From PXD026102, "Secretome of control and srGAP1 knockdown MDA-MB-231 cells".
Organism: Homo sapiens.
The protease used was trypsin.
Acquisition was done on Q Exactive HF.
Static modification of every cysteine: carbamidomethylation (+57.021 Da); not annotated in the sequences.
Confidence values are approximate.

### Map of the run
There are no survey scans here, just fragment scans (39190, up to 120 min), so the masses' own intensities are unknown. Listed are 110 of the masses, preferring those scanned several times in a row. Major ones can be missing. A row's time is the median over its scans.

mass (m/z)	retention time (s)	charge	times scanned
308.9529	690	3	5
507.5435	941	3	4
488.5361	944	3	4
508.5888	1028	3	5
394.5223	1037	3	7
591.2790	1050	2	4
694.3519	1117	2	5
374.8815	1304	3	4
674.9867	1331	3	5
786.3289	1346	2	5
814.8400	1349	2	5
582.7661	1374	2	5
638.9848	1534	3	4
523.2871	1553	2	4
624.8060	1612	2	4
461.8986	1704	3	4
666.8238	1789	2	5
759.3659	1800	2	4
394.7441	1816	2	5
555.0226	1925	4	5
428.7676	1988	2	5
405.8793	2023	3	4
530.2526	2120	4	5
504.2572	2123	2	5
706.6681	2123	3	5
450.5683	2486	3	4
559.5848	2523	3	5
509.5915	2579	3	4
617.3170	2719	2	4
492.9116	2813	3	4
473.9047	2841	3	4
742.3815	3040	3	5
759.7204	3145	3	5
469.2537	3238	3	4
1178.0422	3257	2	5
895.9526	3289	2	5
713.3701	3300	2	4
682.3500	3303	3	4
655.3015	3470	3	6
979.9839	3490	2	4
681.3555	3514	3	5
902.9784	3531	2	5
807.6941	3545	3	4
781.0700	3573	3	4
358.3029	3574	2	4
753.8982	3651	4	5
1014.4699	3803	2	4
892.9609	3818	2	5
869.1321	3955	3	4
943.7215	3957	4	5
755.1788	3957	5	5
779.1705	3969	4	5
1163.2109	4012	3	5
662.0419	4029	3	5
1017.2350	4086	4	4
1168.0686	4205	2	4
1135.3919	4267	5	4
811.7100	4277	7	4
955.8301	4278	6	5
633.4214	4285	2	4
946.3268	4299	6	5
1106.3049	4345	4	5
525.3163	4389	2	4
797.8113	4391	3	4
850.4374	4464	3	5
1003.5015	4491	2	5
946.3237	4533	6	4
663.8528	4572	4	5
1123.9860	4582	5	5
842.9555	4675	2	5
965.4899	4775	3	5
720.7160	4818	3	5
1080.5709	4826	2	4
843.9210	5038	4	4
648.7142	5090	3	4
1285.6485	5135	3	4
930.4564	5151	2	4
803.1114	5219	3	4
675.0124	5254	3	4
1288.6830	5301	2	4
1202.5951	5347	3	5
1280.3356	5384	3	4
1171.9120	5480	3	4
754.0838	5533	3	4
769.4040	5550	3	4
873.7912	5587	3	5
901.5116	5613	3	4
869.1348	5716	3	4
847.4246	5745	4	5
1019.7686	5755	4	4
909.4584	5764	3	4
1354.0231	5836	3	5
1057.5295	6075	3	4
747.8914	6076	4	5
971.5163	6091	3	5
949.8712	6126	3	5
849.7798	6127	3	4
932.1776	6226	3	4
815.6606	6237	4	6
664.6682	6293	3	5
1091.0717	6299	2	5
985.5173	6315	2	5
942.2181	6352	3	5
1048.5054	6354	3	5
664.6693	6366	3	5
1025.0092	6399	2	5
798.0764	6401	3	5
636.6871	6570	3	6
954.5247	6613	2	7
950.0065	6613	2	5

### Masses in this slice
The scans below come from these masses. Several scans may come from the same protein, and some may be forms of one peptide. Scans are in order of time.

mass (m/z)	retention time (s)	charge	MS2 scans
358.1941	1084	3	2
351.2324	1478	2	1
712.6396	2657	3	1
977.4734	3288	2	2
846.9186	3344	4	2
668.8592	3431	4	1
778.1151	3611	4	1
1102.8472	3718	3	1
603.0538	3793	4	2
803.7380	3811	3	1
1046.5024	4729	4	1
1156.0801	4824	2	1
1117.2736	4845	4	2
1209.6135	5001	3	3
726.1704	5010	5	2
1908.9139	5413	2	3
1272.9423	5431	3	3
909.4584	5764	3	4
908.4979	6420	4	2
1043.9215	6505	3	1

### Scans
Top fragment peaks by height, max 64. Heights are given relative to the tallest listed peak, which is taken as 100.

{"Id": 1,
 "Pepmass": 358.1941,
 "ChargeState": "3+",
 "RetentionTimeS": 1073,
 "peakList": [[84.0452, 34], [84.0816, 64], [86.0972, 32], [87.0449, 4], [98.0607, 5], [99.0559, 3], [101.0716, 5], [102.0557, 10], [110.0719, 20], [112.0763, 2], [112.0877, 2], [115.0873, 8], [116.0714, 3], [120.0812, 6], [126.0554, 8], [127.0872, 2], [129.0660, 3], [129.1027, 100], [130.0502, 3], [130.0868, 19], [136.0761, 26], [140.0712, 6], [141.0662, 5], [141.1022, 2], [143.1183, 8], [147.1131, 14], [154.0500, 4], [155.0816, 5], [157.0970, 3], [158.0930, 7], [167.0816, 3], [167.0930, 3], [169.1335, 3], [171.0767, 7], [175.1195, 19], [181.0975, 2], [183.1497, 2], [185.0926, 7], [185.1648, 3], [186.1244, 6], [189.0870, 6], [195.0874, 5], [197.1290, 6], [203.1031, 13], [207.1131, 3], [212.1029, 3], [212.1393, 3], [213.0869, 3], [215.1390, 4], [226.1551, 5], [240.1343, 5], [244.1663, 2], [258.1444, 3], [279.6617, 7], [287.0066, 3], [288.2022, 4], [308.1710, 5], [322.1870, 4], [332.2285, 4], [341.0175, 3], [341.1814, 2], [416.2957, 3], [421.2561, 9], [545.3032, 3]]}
Match: KPSEELVDR (low)
Fragment assignments: 84.0452 [E-18 immonium]; 84.0816 [K-17 immonium]; 86.0972 [L/I immonium]; 102.0557 [E immonium]; 112.0877 [R-17 immonium]; 157.0970 [b3(2+)]; 158.0930 [y1-17]; 175.1195 [y1]; 226.1551 [b2]

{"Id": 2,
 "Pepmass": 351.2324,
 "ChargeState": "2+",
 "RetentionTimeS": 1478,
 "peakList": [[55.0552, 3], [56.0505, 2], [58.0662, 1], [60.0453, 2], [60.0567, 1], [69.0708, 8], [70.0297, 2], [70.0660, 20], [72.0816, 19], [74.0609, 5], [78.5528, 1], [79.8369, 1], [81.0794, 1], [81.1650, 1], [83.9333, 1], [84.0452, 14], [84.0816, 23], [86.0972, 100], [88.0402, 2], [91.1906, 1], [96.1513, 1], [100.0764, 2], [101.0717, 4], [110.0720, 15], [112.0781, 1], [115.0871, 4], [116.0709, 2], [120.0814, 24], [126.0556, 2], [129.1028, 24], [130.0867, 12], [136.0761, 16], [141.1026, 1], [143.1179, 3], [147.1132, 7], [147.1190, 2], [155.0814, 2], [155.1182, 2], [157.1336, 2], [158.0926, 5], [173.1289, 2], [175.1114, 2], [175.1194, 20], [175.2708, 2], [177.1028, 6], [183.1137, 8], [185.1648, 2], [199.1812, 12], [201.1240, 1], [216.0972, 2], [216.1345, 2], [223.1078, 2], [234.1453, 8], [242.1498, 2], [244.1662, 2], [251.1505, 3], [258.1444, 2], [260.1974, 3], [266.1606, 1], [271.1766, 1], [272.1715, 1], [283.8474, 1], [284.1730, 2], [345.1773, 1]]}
Match: SLGLAIK (low) / LSGALIK (very low)
Different peptides fit this precursor.
Fragment assignments, taking the likeliest candidate: 60.0453 [a1]; 84.0816 [K-17 immonium]; 86.0972 [L/I immonium]; 129.1028 [y1-18]; 130.0867 [y1-17]; 147.1132 [y1]; 173.1289 [a2]; 183.1137 [b2-18]; 201.1240 [b2]; 242.1498 [internal GLA]; 258.1444 [b3]; 260.1974 [y2]

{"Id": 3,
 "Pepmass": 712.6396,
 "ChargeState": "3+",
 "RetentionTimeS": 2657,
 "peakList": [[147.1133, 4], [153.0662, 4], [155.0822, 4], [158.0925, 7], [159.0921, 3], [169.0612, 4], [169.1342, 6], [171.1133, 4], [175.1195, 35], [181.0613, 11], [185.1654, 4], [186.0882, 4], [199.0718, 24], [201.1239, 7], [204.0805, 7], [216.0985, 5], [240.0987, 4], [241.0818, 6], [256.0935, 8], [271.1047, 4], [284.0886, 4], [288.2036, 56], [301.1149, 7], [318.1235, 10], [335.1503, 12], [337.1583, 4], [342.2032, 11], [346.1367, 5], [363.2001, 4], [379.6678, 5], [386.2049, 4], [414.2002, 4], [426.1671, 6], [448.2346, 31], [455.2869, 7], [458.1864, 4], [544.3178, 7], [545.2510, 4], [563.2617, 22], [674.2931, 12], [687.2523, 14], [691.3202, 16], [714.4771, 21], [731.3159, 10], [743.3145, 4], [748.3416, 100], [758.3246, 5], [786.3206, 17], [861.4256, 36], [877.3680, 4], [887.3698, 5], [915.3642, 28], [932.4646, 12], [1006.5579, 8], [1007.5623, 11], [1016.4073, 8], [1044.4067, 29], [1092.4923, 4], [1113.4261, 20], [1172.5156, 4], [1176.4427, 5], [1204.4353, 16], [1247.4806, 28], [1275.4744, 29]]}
Match: TN(-17.03)GDCRVEECALGQDLCR (moderate)
Fragment assignments: 158.0925 [y1-17]; 171.1133 [internal LG]; 175.1195 [y1]; 181.0613 [b2-18]; 186.0882 [internal GQ]; 199.0718 [b2]; 256.0935 [b3]; 301.1149 [internal GQD]; 318.1235 [y2-17]; 335.1503 [y2]; 337.1583 [y5-18(2+)]; 414.2002 [internal LGQD]; 448.2346 [y3]; 458.1864 [b8(2+)]; 545.2510 [y4-18]; 563.2617 [y4]; 674.2931 [y5-17]; 687.2523 [b6]; 691.3202 [y5]; 731.3159 [y6-17]; 748.3416 [y6]; 758.3246 [a7]; 786.3206 [b7]; 861.4256 [y7]; 887.3698 [a8]; 915.3642 [b8]; 932.4646 [y8]; 1016.4073 [a9]; 1044.4067 [b9]; 1092.4923 [y9]; 1176.4427 [a10]; 1204.4353 [b10]; 1247.4806 [a11]; 1275.4744 [b11]

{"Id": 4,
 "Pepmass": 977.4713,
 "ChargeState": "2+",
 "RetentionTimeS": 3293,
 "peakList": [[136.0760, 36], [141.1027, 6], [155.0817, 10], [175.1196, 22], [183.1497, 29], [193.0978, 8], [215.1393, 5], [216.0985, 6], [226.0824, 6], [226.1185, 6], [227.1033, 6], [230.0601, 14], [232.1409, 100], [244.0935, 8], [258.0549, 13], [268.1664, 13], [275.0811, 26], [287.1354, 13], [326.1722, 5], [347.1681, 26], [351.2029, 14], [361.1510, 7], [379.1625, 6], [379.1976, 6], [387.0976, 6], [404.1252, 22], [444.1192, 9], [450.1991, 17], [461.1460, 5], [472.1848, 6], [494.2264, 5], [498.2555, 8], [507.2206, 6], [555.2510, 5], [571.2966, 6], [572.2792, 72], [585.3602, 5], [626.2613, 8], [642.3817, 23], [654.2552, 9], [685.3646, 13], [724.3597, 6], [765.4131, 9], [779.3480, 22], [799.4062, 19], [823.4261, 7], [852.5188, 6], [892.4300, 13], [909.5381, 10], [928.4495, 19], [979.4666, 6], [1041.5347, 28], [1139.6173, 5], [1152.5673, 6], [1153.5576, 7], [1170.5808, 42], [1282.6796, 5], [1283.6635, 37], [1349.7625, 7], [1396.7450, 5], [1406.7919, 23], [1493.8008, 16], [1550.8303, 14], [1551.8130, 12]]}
Match: CNEGPILELENLPQN(+0.98)GR (very high)
Fragment assignments: 155.0817 [internal GP]; 175.1196 [y1]; 216.0985 [internal NE-28]; 226.0824 [internal NE-18]; 226.1185 [internal PQ]; 232.1409 [y2]; 244.0935 [internal NE]; 258.0549 [b2-17]; 268.1664 [internal GPI]; 275.0811 [b2]; 347.1681 [y3]; 387.0976 [b3-17]; 404.1252 [b3]; 444.1192 [b4-17]; 461.1460 [b4]; 555.2510 [y5-17]; 572.2792 [y5]; 654.2552 [b6-17]; 685.3646 [y6]; 799.4062 [y7]; 928.4495 [y8]; 1041.5347 [y9]; 1152.5673 [y10-18]; 1153.5576 [y10-17]; 1170.5808 [y10]; 1283.6635 [y11]; 1396.7450 [y12]; 1493.8008 [y13]; 1550.8303 [y14]

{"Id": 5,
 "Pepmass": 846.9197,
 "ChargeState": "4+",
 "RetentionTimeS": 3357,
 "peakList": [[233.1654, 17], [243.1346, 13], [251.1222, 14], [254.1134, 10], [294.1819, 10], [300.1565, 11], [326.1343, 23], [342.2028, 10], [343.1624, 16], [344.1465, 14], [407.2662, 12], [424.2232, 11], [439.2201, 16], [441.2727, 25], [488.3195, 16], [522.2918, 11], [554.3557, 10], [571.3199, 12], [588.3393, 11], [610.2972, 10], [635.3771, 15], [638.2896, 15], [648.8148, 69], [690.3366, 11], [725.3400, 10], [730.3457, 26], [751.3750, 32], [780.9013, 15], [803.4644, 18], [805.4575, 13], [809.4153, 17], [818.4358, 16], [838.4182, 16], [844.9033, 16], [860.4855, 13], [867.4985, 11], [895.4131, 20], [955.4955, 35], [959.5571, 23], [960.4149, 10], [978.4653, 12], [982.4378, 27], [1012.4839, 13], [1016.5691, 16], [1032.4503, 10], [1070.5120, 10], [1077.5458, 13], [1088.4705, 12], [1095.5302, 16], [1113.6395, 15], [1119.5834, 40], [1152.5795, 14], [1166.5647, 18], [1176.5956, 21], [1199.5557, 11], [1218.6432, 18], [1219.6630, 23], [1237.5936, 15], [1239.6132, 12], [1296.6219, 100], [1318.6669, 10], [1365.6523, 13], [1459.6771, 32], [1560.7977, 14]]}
Match: no peptide assigned

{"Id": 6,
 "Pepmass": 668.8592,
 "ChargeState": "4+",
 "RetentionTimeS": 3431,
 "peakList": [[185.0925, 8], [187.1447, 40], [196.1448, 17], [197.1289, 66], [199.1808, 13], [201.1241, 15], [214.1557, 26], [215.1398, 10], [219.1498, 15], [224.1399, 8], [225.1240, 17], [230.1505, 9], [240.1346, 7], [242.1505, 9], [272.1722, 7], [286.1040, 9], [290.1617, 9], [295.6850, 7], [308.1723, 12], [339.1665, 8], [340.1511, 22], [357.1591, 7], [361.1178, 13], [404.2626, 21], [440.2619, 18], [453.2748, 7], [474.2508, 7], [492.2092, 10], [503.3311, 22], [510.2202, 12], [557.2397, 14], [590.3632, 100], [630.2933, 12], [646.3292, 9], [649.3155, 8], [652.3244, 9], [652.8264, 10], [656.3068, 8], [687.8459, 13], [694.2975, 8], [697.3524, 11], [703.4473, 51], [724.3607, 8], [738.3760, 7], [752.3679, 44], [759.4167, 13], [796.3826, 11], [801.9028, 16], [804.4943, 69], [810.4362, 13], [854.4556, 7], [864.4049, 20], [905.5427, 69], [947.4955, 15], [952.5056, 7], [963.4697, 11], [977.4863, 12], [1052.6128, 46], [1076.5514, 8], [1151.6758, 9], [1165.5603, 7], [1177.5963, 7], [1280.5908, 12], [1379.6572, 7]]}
Match: QLDSTIGIHPVCAEVFTTLSVTKR (high)
Fragment assignments: 187.1447 [internal TI-28]; 197.1289 [internal PV]; 201.1241 [internal LS]; 214.1557 [a2]; 215.1398 [internal TI]; 224.1399 [b2-18]; 225.1240 [b2-17]; 230.1505 [internal TK]; 242.1505 [b2]; 295.6850 [y5(2+)]; 308.1723 [internal GIH]; 339.1665 [b3-18]; 340.1511 [b3-17]; 357.1591 [internal PVC]; 361.1178 [internal CAE]; 404.2626 [y3]; 453.2748 [y8(2+)]; 474.2508 [b9-18(2+)]; 503.3311 [y4]; 557.2397 [internal PVCAE]; 590.3632 [y5]; 652.3244 [b12-18(2+)]; 652.8264 [b12-17(2+)]; 656.3068 [internal PVCAEV]; 687.8459 [b13-18(2+)]; 697.3524 [b7-18]; 703.4473 [y6]; 752.3679 [b14-18(2+)]; 801.9028 [b15-18(2+)]; 804.4943 [y7]; 810.4362 [b8-18]; 854.4556 [y15(2+)]; 905.5427 [y8]; 947.4955 [b9-18]; 1052.6128 [y9]; 1076.5514 [b20-18(2+)]; 1151.6758 [y10]

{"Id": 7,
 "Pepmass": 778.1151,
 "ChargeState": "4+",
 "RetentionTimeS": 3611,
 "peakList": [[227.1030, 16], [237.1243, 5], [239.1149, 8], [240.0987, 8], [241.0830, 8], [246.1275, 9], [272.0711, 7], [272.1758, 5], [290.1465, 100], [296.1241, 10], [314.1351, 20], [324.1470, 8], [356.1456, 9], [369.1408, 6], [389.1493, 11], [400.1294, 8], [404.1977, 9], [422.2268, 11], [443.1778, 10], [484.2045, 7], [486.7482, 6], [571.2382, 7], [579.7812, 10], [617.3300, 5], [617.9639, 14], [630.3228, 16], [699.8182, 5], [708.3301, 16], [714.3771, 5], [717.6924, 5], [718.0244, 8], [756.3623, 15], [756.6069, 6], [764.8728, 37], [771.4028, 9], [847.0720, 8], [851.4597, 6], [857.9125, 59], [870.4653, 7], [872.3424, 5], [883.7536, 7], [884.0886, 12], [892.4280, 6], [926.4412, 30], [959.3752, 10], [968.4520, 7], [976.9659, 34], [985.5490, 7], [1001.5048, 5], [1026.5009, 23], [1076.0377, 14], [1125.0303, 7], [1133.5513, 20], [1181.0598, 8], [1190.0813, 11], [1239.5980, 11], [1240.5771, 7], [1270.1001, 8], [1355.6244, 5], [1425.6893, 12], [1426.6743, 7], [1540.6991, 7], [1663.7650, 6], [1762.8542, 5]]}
Match: SPEEQCLDVVTHWIQEGEEGRPKDDR (very high)
Fragment assignments: 227.1030 [internal PE]; 239.1149 [internal TH]; 290.1465 [y2]; 296.1241 [b3-18]; 314.1351 [b3]; 324.1470 [internal HW]; 356.1456 [internal PEE]; 389.1493 [internal CLD]; 422.2268 [y7(2+)]; 443.1778 [b4]; 484.2045 [internal PEEQ]; 486.7482 [y8(2+)]; 571.2382 [b5]; 579.7812 [y10(2+)]; 617.9639 [y15(3+)]; 630.3228 [y5]; 699.8182 [y12-17(2+)]; 708.3301 [y12(2+)]; 717.6924 [y18(3+)]; 718.0244 [y18(3+)+i]; 756.3623 [y13-17(2+)]; 764.8728 [y13(2+)]; 847.0720 [y21(3+)]; 857.9125 [y14(2+)]; 926.4412 [y15(2+)]; 959.3752 [b8]; 968.4520 [y16-17(2+)]; 976.9659 [y16(2+)]; 1026.5009 [y17(2+)]; 1076.0377 [y18(2+)]; 1125.0303 [y19-17(2+)]; 1133.5513 [y19(2+)]; 1190.0813 [y20(2+)]; 1270.1001 [y21(2+)]

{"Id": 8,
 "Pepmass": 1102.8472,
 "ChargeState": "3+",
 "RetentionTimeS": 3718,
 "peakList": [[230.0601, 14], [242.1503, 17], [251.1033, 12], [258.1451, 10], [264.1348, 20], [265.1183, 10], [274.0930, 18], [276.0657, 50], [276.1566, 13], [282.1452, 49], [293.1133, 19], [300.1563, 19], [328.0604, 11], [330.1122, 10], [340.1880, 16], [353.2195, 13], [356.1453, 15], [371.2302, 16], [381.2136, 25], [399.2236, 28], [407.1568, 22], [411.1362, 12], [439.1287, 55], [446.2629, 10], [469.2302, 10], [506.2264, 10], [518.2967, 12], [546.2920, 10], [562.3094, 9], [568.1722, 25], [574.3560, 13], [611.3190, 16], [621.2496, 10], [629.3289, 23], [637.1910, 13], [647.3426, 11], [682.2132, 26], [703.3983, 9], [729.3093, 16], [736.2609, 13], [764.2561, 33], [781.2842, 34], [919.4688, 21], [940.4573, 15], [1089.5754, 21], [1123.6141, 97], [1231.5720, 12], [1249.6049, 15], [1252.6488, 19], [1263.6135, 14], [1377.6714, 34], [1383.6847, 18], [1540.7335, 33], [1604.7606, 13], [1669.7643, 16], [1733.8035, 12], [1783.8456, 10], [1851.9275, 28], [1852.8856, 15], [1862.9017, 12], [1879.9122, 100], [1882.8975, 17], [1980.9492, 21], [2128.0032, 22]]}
Match: CDYENVPTTVFTPLEYGACGLSEEKAVEK (very high)
Fragment assignments: 258.1451 [y2-18]; 265.1183 [internal YE-28]; 276.0657 [b2]; 276.1566 [y2]; 282.1452 [internal PTT-18]; 293.1133 [internal YE]; 300.1563 [internal PTT]; 340.1880 [internal PLE]; 399.2236 [internal VPTT]; 407.1568 [internal YEN]; 411.1362 [a3]; 439.1287 [b3]; 446.2629 [y4]; 506.2264 [internal YENV]; 546.2920 [internal PTTVF]; 568.1722 [b4]; 574.3560 [y5]; 647.3426 [internal PTTVFT]; 682.2132 [b5]; 703.3983 [y6]; 764.2561 [b6-17]; 781.2842 [b6]; 919.4688 [y8]; 940.4573 [y17(2+)]; 1089.5754 [y10]; 1249.6049 [y11]; 1263.6135 [y23(2+)]; 1377.6714 [y13]; 1540.7335 [y14]; 1669.7643 [y15]; 1862.9017 [y17-17]; 1879.9122 [y17]; 1980.9492 [y18]; 2128.0032 [y19]

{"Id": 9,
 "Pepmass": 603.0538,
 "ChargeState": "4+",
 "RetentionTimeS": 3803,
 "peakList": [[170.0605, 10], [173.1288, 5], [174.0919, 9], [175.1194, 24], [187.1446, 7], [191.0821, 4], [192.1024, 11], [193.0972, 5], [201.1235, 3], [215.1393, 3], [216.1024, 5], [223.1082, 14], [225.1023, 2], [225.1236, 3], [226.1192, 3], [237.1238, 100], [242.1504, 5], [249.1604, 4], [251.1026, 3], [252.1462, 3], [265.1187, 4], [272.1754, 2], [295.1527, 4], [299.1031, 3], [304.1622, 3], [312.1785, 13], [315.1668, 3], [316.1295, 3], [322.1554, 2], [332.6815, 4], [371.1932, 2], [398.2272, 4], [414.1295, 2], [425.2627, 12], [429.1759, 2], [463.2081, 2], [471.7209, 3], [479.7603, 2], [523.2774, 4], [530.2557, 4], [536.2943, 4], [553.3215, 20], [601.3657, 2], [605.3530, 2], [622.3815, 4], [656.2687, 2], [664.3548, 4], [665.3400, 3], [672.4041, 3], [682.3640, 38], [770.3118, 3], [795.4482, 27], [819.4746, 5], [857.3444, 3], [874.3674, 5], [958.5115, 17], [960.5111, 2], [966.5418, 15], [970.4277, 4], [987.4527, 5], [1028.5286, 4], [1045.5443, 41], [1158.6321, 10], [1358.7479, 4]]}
Match: TYWEDNKNSLISYLEQIHR (very high)
Fragment assignments: 173.1288 [internal SL-28]; 175.1194 [y1]; 201.1235 [internal SL]; 223.1082 [internal SY-28]; 237.1238 [a2]; 242.1504 [internal QI]; 251.1026 [internal SY]; 265.1187 [b2]; 295.1527 [y2-17]; 312.1785 [y2]; 315.1668 [internal NSL]; 316.1295 [internal WE]; 332.6815 [y5-18(2+)]; 371.1932 [internal LEQ]; 398.2272 [y6(2+)]; 425.2627 [y3]; 479.7603 [y7(2+)]; 523.2774 [y8(2+)]; 536.2943 [y4-17]; 553.3215 [y4]; 664.3548 [y5-18]; 665.3400 [y5-17]; 682.3640 [y5]; 795.4482 [y6]; 958.5115 [y7]; 1045.5443 [y8]; 1158.6321 [y9]; 1358.7479 [y11]

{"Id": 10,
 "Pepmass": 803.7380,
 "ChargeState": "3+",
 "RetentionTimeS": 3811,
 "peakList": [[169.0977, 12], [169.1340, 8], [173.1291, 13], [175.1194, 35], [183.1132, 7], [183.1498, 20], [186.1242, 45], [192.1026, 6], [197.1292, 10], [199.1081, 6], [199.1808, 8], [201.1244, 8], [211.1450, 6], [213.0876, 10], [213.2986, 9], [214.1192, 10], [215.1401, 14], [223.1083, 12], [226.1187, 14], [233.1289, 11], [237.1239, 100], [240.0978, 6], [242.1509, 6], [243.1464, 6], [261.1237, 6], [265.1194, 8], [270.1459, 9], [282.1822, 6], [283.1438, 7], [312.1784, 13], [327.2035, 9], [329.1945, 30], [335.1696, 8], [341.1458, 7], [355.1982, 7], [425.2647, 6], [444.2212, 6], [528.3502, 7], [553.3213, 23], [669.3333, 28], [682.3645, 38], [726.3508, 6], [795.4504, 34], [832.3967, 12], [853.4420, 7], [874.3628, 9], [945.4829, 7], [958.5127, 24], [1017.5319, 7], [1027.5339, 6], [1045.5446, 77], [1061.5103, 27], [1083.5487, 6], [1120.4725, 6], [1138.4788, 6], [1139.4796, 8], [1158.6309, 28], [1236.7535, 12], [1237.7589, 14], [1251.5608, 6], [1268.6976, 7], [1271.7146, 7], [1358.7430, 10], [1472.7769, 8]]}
The same neutral mass as scan 9, at another charge and at about the same time. The peaks in common include scan 9's y3, y4, y5, y6, y7, y8, y9 and y11.
Match: TYWEDNKNSLISYLEQIHR (very high)
Fragment assignments: 173.1291 [internal SL-28]; 175.1194 [y1]; 183.1132 [internal SL-18]; 201.1244 [internal SL]; 237.1239 [a2]; 242.1509 [internal QI]; 243.1464 [internal NK]; 265.1194 [b2]; 312.1784 [y2]; 425.2647 [y3]; 444.2212 [internal NKNS]; 553.3213 [y4]; 682.3645 [y5]; 726.3508 [b12(2+)]; 795.4504 [y6]; 958.5127 [y7]; 1027.5339 [y8-18]; 1045.5446 [y8]; 1120.4725 [b9-18]; 1138.4788 [b9]; 1139.4796 [b9+i]; 1158.6309 [y9]; 1251.5608 [b10]; 1271.7146 [y10]; 1358.7430 [y11]; 1472.7769 [y12]

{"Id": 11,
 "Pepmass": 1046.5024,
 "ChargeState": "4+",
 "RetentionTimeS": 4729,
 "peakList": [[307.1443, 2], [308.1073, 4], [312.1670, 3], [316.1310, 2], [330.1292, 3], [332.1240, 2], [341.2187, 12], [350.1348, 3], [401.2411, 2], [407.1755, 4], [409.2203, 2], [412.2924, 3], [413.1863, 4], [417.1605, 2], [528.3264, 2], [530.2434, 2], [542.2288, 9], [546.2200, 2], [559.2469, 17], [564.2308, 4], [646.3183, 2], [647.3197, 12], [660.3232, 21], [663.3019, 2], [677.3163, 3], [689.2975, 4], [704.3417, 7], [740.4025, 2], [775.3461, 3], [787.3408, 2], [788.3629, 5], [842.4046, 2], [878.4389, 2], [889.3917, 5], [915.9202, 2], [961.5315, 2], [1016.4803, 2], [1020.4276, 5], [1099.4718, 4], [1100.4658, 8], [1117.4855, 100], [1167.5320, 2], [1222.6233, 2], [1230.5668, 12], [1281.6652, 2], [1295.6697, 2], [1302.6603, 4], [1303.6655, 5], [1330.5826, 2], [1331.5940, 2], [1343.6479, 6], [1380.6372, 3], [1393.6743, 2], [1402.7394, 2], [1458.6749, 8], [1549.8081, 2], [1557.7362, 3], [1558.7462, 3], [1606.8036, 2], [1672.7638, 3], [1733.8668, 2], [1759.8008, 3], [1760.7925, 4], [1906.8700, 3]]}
Match: LLNVGFQEALKDYDYTCFVFSDVDLIPMNDHNAYR (high)
Fragment assignments: 308.1073 [internal CF]; 330.1292 [internal DVD]; 332.1240 [internal FSD-18]; 341.2187 [b3]; 350.1348 [internal FSD]; 407.1755 [internal CFV]; 409.2203 [y3]; 417.1605 [internal SDVD]; 559.2469 [y9(2+)]; 660.3232 [y5]; 775.3461 [y6]; 889.3917 [y7]; 1020.4276 [y8]; 1099.4718 [y9-18]; 1100.4658 [y9-17]; 1117.4855 [y9]; 1230.5668 [y10]; 1343.6479 [y11]; 1458.6749 [y12]; 1557.7362 [y13]; 1558.7462 [y13+i]; 1606.8036 [b14]; 1672.7638 [y14]; 1759.8008 [y15]; 1760.7925 [y15+i]; 1906.8700 [y16]

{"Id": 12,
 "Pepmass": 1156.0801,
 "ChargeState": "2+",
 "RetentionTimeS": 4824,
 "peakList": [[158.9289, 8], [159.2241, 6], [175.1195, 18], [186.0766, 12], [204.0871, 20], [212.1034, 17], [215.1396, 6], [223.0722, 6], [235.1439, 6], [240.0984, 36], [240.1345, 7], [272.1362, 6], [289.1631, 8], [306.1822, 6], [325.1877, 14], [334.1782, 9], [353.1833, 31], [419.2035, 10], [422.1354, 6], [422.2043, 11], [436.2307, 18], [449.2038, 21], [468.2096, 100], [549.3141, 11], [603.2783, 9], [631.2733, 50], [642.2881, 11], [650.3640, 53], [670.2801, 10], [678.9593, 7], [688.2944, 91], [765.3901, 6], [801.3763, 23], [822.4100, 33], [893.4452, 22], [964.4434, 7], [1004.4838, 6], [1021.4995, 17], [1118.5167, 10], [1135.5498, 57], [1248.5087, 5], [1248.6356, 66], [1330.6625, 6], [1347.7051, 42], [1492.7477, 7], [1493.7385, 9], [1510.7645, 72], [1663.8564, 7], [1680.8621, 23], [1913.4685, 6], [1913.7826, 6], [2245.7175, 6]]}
Match: (-17.03)-QQLDYGIYVINQAGDTIFNR (very high)
Fragment assignments: 175.1195 [y1]; 212.1034 [a2]; 215.1396 [internal TI]; 223.0722 [b2-17]; 240.0984 [b2]; 272.1362 [y2-17]; 289.1631 [y2]; 325.1877 [a3]; 334.1782 [internal YGI]; 353.1833 [b3]; 419.2035 [y3-17]; 436.2307 [y3]; 449.2038 [internal LDYG]; 468.2096 [b4]; 549.3141 [y4]; 603.2783 [a5]; 631.2733 [b5]; 650.3640 [y5]; 670.2801 [b6-18]; 688.2944 [b6]; 765.3901 [y6]; 801.3763 [b7]; 822.4100 [y7]; 893.4452 [y8]; 964.4434 [b8]; 1004.4838 [y9-17]; 1021.4995 [y9]; 1118.5167 [y10-17]; 1135.5498 [y10]; 1248.6356 [y11]; 1347.7051 [y12]; 1492.7477 [y13-18]; 1493.7385 [y13-17]; 1510.7645 [y13]; 1663.8564 [y15-17]; 1680.8621 [y15]

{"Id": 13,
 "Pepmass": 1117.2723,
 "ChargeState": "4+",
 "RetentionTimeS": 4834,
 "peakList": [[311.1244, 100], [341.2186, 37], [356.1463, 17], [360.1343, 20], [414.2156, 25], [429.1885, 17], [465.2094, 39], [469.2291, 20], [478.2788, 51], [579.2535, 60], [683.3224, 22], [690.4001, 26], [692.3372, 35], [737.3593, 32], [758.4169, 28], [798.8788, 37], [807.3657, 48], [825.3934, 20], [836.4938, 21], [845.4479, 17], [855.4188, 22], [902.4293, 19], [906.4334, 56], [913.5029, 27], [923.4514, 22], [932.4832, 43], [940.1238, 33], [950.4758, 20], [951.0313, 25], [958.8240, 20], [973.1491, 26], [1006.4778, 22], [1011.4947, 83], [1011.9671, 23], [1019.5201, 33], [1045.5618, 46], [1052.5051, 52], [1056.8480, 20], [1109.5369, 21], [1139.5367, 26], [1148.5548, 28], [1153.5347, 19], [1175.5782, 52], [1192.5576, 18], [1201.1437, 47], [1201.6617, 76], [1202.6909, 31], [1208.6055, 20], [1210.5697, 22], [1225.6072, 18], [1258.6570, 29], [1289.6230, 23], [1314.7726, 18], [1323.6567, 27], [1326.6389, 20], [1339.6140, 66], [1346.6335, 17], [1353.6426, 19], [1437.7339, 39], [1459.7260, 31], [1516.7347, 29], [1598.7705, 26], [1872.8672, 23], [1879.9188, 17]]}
Match: NIIHGSDSVESAEKEIGLWFHPEELVDYTSCAQNWIYE (high)
Fragment assignments: 311.1244 [y2]; 341.2186 [b3]; 356.1463 [internal PEE]; 360.1343 [internal CAQ]; 414.2156 [internal NWI]; 429.1885 [internal QNW]; 469.2291 [internal PEEL]; 478.2788 [b4]; 683.3224 [internal PEELVD]; 737.3593 [b7]; 798.8788 [b15(2+)]; 807.3657 [b8-17]; 855.4188 [b16(2+)]; 902.4293 [b24(3+)]; 906.4334 [b9-17]; 923.4514 [b9]; 940.1238 [b25(3+)]; 973.1491 [b26(3+)]; 1011.4947 [b27(3+)]; 1052.5051 [b10]; 1139.5367 [b11]; 1175.5782 [b21(2+)]; 1192.5576 [b12-18]; 1210.5697 [b12]; 1339.6140 [b13]; 1516.7347 [b27(2+)]

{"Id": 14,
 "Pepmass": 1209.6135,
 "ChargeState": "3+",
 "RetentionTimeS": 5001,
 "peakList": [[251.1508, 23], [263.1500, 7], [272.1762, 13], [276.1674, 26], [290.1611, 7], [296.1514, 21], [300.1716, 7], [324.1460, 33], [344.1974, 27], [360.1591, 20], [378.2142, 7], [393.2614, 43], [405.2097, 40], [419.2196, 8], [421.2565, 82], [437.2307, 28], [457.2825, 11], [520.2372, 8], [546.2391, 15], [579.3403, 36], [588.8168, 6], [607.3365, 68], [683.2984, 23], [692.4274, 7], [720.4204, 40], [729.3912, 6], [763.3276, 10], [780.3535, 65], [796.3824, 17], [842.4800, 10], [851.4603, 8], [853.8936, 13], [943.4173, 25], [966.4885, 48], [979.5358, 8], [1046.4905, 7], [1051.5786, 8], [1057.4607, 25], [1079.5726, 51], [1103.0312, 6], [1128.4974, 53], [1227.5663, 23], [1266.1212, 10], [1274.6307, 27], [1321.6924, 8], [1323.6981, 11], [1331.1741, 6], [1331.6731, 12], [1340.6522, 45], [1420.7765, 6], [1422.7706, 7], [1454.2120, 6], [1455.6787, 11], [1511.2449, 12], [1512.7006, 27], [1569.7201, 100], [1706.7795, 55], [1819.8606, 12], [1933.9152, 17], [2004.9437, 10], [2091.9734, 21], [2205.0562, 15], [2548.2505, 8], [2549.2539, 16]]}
Match: AVIHWIMDIPFVLSANLHGGDLVANYPYDETR (very high)
Fragment assignments: 251.1508 [internal IH]; 272.1762 [internal WI-28]; 276.1674 [y2]; 296.1514 [internal HW-28]; 300.1716 [internal WI]; 324.1460 [internal HW]; 344.1974 [internal PFV]; 360.1591 [internal IMD]; 393.2614 [a4]; 405.2097 [y3]; 421.2565 [b4]; 437.2307 [internal IHW]; 457.2825 [internal IPFV]; 520.2372 [y4]; 546.2391 [internal WIMD]; 579.3403 [a5]; 588.8168 [b10(2+)]; 607.3365 [b5]; 683.2984 [y5]; 692.4274 [a6]; 720.4204 [b6]; 763.3276 [y6-17]; 780.3535 [y6]; 851.4603 [b7]; 853.8936 [y15(2+)]; 943.4173 [y7]; 966.4885 [b8]; 1046.4905 [y19(2+)]; 1051.5786 [a9]; 1057.4607 [y8]; 1079.5726 [b9]; 1103.0312 [y20(2+)]; 1128.4974 [y9]; 1227.5663 [y10]; 1266.1212 [y23-17(2+)]; 1274.6307 [y23(2+)]; 1323.6981 [b11]; 1331.1741 [y24(2+)]; 1331.6731 [y24(2+)+i]; 1340.6522 [y11]; 1422.7706 [b12]; 1454.2120 [y26(2+)]; 1455.6787 [y12]; 1512.7006 [y13]; 1569.7201 [y14]; 1706.7795 [y15]; 1819.8606 [y16]; 1933.9152 [y17]; 2004.9437 [y18]; 2091.9734 [y19]; 2205.0562 [y20]; 2548.2505 [y23]; 2549.2539 [y23+i]

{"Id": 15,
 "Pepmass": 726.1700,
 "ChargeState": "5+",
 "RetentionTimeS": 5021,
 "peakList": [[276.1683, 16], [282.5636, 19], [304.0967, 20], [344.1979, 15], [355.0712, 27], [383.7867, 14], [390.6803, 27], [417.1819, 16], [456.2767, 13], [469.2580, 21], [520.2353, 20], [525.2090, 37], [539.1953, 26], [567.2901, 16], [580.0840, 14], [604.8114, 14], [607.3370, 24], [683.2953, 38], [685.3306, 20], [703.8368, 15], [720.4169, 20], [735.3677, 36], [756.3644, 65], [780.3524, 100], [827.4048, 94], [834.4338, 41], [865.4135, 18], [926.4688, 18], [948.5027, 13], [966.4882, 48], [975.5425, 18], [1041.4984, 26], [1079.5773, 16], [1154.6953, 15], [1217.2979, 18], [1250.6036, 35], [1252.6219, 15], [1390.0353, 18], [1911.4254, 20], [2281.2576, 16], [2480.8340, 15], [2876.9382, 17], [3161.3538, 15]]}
The same neutral mass as scan 14, in a different charge state and at about the same time. The peaks in common include scan 14's b5, b6, b8, b9, y2, y4, y5 and y6.
Match: AVIHWIMDIPFVLSANLHGGDLVANYPYDETR (high)
Fragment assignments: 276.1683 [y2]; 344.1979 [internal PFV]; 390.6803 [y6(2+)]; 520.2353 [y4]; 607.3370 [b5]; 683.2953 [y5]; 720.4169 [b6]; 780.3524 [y6]; 966.4882 [b8]; 1079.5773 [b9]
Likely interfering peptide: AGYTDKVVIGMDVAASEFFR (3+, m/z 726.03): 469.2580 [y3]; 685.3306 [y5]; 735.3677 [b7]; 756.3644 [y6]; 827.4048 [y7]; 834.4338 [b8]; 926.4688 [y8]; 1041.4984 [y9]; 1250.6036 [b12]

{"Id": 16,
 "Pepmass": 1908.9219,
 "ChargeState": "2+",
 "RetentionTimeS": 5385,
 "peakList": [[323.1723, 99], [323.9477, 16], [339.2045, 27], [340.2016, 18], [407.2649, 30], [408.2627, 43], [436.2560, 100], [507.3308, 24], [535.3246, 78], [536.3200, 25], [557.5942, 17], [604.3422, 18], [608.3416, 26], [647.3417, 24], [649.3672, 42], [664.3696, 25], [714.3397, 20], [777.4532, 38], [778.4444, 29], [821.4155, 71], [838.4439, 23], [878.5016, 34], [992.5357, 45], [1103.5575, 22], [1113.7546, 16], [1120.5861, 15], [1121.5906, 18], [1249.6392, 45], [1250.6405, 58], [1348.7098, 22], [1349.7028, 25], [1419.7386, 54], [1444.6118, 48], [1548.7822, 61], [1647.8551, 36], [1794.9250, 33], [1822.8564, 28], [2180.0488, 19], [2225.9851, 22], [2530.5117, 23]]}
Match: ATPPQIVN(+0.98)GDQYCGDYELFVEAVEQNTLQEFLK (low) / ATPPQIVNGDQYCGDYELFVEAVEQNTLQEFLK isolated at M+1 (very low)
The 1 Da shift has two readings: isotope or deamidation.
Fragment assignments, taking the likeliest candidate: 323.1723 [internal PPQ]; 339.2045 [internal PQI]; 407.2649 [y3]; 436.2560 [internal PPQI]; 535.3246 [internal PPQIV]; 608.3416 [b6]; 647.3417 [y5-17]; 664.3696 [y5]; 777.4532 [y6]; 878.5016 [y7]; 992.5357 [y8]; 1103.5575 [y9-17]; 1120.5861 [y9]; 1121.5906 [y9+i]; 1249.6392 [y10]; 1250.6405 [y10+i]; 1348.7098 [y11]; 1349.7028 [y11+i]; 1419.7386 [y12]; 1548.7822 [y13]; 1647.8551 [y14]; 1794.9250 [y15]; 1822.8564 [y31(2+)]

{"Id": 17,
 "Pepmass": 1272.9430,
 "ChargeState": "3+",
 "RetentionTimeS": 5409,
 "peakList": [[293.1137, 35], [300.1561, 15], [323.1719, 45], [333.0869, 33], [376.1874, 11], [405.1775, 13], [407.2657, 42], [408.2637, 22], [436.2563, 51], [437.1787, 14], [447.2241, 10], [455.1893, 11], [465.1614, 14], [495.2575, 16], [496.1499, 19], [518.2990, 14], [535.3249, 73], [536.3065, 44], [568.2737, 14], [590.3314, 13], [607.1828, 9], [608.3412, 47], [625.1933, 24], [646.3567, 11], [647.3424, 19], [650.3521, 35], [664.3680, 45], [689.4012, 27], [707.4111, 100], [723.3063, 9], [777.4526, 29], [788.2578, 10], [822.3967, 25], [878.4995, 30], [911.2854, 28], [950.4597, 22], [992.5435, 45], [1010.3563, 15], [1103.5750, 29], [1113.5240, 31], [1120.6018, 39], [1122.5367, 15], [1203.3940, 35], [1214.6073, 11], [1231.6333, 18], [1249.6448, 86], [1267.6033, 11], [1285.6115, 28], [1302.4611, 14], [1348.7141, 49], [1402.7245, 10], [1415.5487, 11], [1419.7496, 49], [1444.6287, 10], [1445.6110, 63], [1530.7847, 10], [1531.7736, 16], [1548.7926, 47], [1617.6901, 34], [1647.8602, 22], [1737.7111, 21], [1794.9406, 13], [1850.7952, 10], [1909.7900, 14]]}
Match: ATPPQIVN(+0.98)GDQYCGDYELFVEAVEQNTLQEFLK (high)
Fragment assignments: 293.1137 [internal YE]; 300.1561 [internal VEA]; 323.1719 [internal PPQ]; 333.0869 [internal CGD]; 376.1874 [internal FVE]; 405.1775 [internal QEF]; 407.2657 [y3]; 436.2563 [internal PPQI]; 447.2241 [internal FVEA]; 465.1614 [internal GDYE]; 495.2575 [b5]; 496.1499 [internal YCGD]; 518.2990 [y4-18]; 535.3249 [internal PPQIV]; 536.3065 [y4]; 590.3314 [b6-18]; 608.3412 [b6]; 646.3567 [y5-18]; 647.3424 [y5-17]; 650.3521 [internal PPQIVN(+0.98)]; 664.3680 [y5]; 689.4012 [b7-18]; 707.4111 [b7]; 777.4526 [y6]; 878.4995 [y7]; 992.5435 [y8]; 1103.5750 [y9-17]; 1120.6018 [y9]; 1122.5367 [b11]; 1231.6333 [y10-18]; 1249.6448 [y10]; 1267.6033 [b12-18]; 1285.6115 [b12]; 1348.7141 [y11]; 1402.7245 [y12-17]; 1419.7496 [y12]; 1530.7847 [y13-18]; 1531.7736 [y13-17]; 1548.7926 [y13]; 1617.6901 [b15]; 1647.8602 [y14]; 1794.9406 [y15]; 1909.7900 [b17]

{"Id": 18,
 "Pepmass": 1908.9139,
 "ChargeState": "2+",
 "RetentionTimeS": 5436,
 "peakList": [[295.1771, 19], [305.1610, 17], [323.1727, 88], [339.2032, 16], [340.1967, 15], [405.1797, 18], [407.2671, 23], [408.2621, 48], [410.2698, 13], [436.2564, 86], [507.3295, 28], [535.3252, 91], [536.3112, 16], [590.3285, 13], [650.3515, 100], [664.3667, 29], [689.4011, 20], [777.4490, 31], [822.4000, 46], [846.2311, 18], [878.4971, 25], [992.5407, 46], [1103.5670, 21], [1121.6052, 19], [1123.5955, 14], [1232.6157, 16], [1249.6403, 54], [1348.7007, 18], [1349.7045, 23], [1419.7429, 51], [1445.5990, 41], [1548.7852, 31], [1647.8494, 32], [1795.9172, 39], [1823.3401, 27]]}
Match: ATPPQIVN(+0.98)GDQYCGDYELFVEAVEQNTLQEFLK (low) / ATPPQIVNGDQYCGDYELFVEAVEQNTLQEFLK isolated at M+1 (low)
The 1 Da shift has two readings: isotope or deamidation.
Fragment assignments, taking the likeliest candidate: 323.1727 [internal PPQ]; 339.2032 [internal PQI]; 407.2671 [y3]; 436.2564 [internal PPQI]; 535.3252 [internal PPQIV]; 536.3112 [y4]; 590.3285 [b6-18]; 650.3515 [internal PPQIVN(+0.98)]; 664.3667 [y5]; 689.4011 [b7-18]; 777.4490 [y6]; 878.4971 [y7]; 992.5407 [y8]; 1103.5670 [y9-17]; 1232.6157 [y10-17]; 1249.6403 [y10]; 1348.7007 [y11]; 1349.7045 [y11+i]; 1419.7429 [y12]; 1548.7852 [y13]; 1647.8494 [y14]

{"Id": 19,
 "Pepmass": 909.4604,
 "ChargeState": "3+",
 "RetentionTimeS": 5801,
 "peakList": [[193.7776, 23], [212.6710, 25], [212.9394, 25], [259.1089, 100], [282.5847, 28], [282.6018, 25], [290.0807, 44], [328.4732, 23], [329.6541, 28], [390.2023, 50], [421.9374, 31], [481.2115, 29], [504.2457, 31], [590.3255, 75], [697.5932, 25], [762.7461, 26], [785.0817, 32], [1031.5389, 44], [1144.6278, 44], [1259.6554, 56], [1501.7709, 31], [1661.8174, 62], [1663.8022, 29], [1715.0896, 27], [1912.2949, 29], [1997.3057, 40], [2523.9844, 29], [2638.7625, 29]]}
Match: (+42.01)-SFLGGFFGPICEIDIVLNDGETRK (high)
Fragment assignments: 259.1089 [b2-18]; 290.0807 [internal CE]; 390.2023 [b3]; 504.2457 [b5]; 590.3255 [y5]; 1031.5389 [y9]; 1144.6278 [y10]; 1259.6554 [y11]; 1501.7709 [y13]; 1661.8174 [y14]

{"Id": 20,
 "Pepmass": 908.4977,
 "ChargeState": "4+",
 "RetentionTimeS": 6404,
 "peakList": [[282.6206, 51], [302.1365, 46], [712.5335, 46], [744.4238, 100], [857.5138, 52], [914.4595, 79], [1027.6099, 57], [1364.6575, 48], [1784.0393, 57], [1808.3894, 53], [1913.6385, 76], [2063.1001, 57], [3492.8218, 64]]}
Match: SNDGKIEGLTAEFVNLEFLSLINVGLISVSNLPK (low)
Fragment assignments: 302.1365 [internal TAE]; 744.4238 [y7]; 857.5138 [y8]; 914.4595 [b9]; 1027.6099 [y10]

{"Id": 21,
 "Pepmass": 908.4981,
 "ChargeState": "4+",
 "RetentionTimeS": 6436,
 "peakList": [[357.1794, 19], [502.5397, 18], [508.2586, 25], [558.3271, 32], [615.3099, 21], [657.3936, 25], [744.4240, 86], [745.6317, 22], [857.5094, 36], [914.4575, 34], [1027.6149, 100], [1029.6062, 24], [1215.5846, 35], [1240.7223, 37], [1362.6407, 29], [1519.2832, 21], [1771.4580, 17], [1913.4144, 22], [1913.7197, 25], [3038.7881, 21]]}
Match: SNDGKIEGLTAEFVNLEFLSLINVGLISVSNLPK (high)
Fragment assignments: 357.1794 [internal NLE]; 508.2586 [b10(2+)]; 558.3271 [y5]; 615.3099 [b6]; 657.3936 [y6]; 744.4240 [y7]; 857.5094 [y8]; 914.4575 [b9]; 1027.6149 [y10]; 1215.5846 [b12]; 1240.7223 [y12]

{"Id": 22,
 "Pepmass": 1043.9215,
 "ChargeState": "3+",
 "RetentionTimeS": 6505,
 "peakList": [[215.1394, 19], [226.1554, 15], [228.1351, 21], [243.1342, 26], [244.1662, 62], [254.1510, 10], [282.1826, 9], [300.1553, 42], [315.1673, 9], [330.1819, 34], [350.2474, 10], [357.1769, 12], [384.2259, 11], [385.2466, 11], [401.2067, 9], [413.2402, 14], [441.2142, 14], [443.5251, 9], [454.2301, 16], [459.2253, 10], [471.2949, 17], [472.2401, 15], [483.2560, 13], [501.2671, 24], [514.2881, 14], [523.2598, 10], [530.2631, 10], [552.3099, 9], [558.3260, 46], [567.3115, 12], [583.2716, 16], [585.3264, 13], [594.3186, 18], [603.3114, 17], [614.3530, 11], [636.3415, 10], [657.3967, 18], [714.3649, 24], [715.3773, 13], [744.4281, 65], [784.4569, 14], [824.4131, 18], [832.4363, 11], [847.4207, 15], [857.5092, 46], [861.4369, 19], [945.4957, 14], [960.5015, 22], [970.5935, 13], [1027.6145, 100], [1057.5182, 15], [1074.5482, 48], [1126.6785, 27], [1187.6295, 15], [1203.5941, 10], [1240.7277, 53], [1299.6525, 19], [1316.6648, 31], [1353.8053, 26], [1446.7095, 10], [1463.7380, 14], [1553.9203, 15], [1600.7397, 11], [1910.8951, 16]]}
Compared with scan 21, this peptide measures about 501.22 Da lighter. Shared peaks include that scan's y5, y6, y7, y8, y10 and y12. Shifted by that mass: that scan's b9 to 413.2402 (b4 here), b12 to 714.3649 (b7 here).
Match: IEGLTAEFVNLEFLSLINVGLISVSNLPK (very high)
Fragment assignments: 215.1394 [a2]; 226.1554 [y2-18]; 228.1351 [internal NL]; 243.1342 [b2]; 244.1662 [y2]; 300.1553 [b3]; 315.1673 [internal SNL]; 357.1769 [internal NLE]; 384.2259 [internal INVG]; 385.2466 [a4]; 401.2067 [internal EGLT]; 413.2402 [b4]; 471.2949 [y4]; 514.2881 [b5]; 558.3260 [y5]; 567.3115 [b6-18]; 585.3264 [b6]; 657.3967 [y6]; 714.3649 [b7]; 744.4281 [y7]; 857.5092 [y8]; 861.4369 [b8]; 960.5015 [b9]; 970.5935 [y9]; 1027.6145 [y10]; 1057.5182 [b10-17]; 1074.5482 [b10]; 1126.6785 [y11]; 1187.6295 [b11]; 1240.7277 [y12]; 1299.6525 [b12-17]; 1316.6648 [b12]; 1353.8053 [y13]; 1446.7095 [b13-17]; 1463.7380 [b13]; 1553.9203 [y15]

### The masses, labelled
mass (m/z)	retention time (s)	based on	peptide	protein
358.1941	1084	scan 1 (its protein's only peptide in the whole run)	KPSEELVDR (only a guess)	SULT1E1, if the peptide is right (rests on one peptide)
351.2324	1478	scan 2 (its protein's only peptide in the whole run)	SLGLAIK (uncertain)	GPR179, if the peptide is right (rests on one peptide)
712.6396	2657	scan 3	TN(-17.03)GDCRVEECALGQDLCR (uncertain)	PLAUR, if the peptide is right
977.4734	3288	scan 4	CNEGPILELENLPQN(+0.98)GR	PLAUR
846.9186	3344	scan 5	no label	-
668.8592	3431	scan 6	QLDSTIGIHPVCAEVFTTLSVTKR	TXNRD1
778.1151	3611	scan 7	SPEEQCLDVVTHWIQEGEEGRPKDDR	PLAUR
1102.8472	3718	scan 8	CDYENVPTTVFTPLEYGACGLSEEKAVEK	TXNRD1
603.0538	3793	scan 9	TYWEDNKNSLISYLEQIHR	CPE
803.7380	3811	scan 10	TYWEDNKNSLISYLEQIHR	CPE
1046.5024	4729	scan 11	LLNVGFQEALKDYDYTCFVFSDVDLIPMNDHNAYR	B4GALT1
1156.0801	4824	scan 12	(-17.03)-QQLDYGIYVINQAGDTIFNR	B4GALT1
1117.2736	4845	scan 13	NIIHGSDSVESAEKEIGLWFHPEELVDYTSCAQNWIYE	NME1
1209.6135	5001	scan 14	AVIHWIMDIPFVLSANLHGGDLVANYPYDETR	CPE
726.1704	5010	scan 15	AVIHWIMDIPFVLSANLHGGDLVANYPYDETR	CPE
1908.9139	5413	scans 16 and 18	ATPPQIVN(+0.98)GDQYCGDYELFVEAVEQNTLQEFLK (uncertain)	SH3BGRL3
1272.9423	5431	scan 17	ATPPQIVN(+0.98)GDQYCGDYELFVEAVEQNTLQEFLK	SH3BGRL3
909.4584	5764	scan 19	(+42.01)-SFLGGFFGPICEIDIVLNDGETRK	VPS26A
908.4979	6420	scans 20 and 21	SNDGKIEGLTAEFVNLEFLSLINVGLISVSNLPK	ANP32B
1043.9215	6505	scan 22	IEGLTAEFVNLEFLSLINVGLISVSNLPK	ANP32B

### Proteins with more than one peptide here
- Scans 4 and 7: 2 peptides of Urokinase plasminogen activator surface receptor (PLAUR, Q03405). These scans cover residues 139-164 and 198-214 of its 335 residues. Scan 3 may belong here too.
- Scans 6 and 8: 2 peptides of Thioredoxin reductase 1, cytoplasmic (TXNRD1, Q16881). These scans cover residues 515-543 and 614-637 of its 649 residues.
- Scans 9, 10, 14 and 15: 2 peptides of Carboxypeptidase E (CPE, P16870). These scans cover residues 231-262 and 356-374 of its 476 residues.
- Scans 11 and 12: 2 peptides of Beta-1,4-galactosyltransferase 1 (B4GALT1, P15291). These scans cover residues 205-224 and 227-261 of its 398 residues.
- Scans 21 and 22: 2 peptides of Acidic leucine-rich nuclear phosphoprotein 32 family member B (ANP32B, Q92688). These scans cover residues 29-62 of its 251 residues. Scan 20 may belong here too.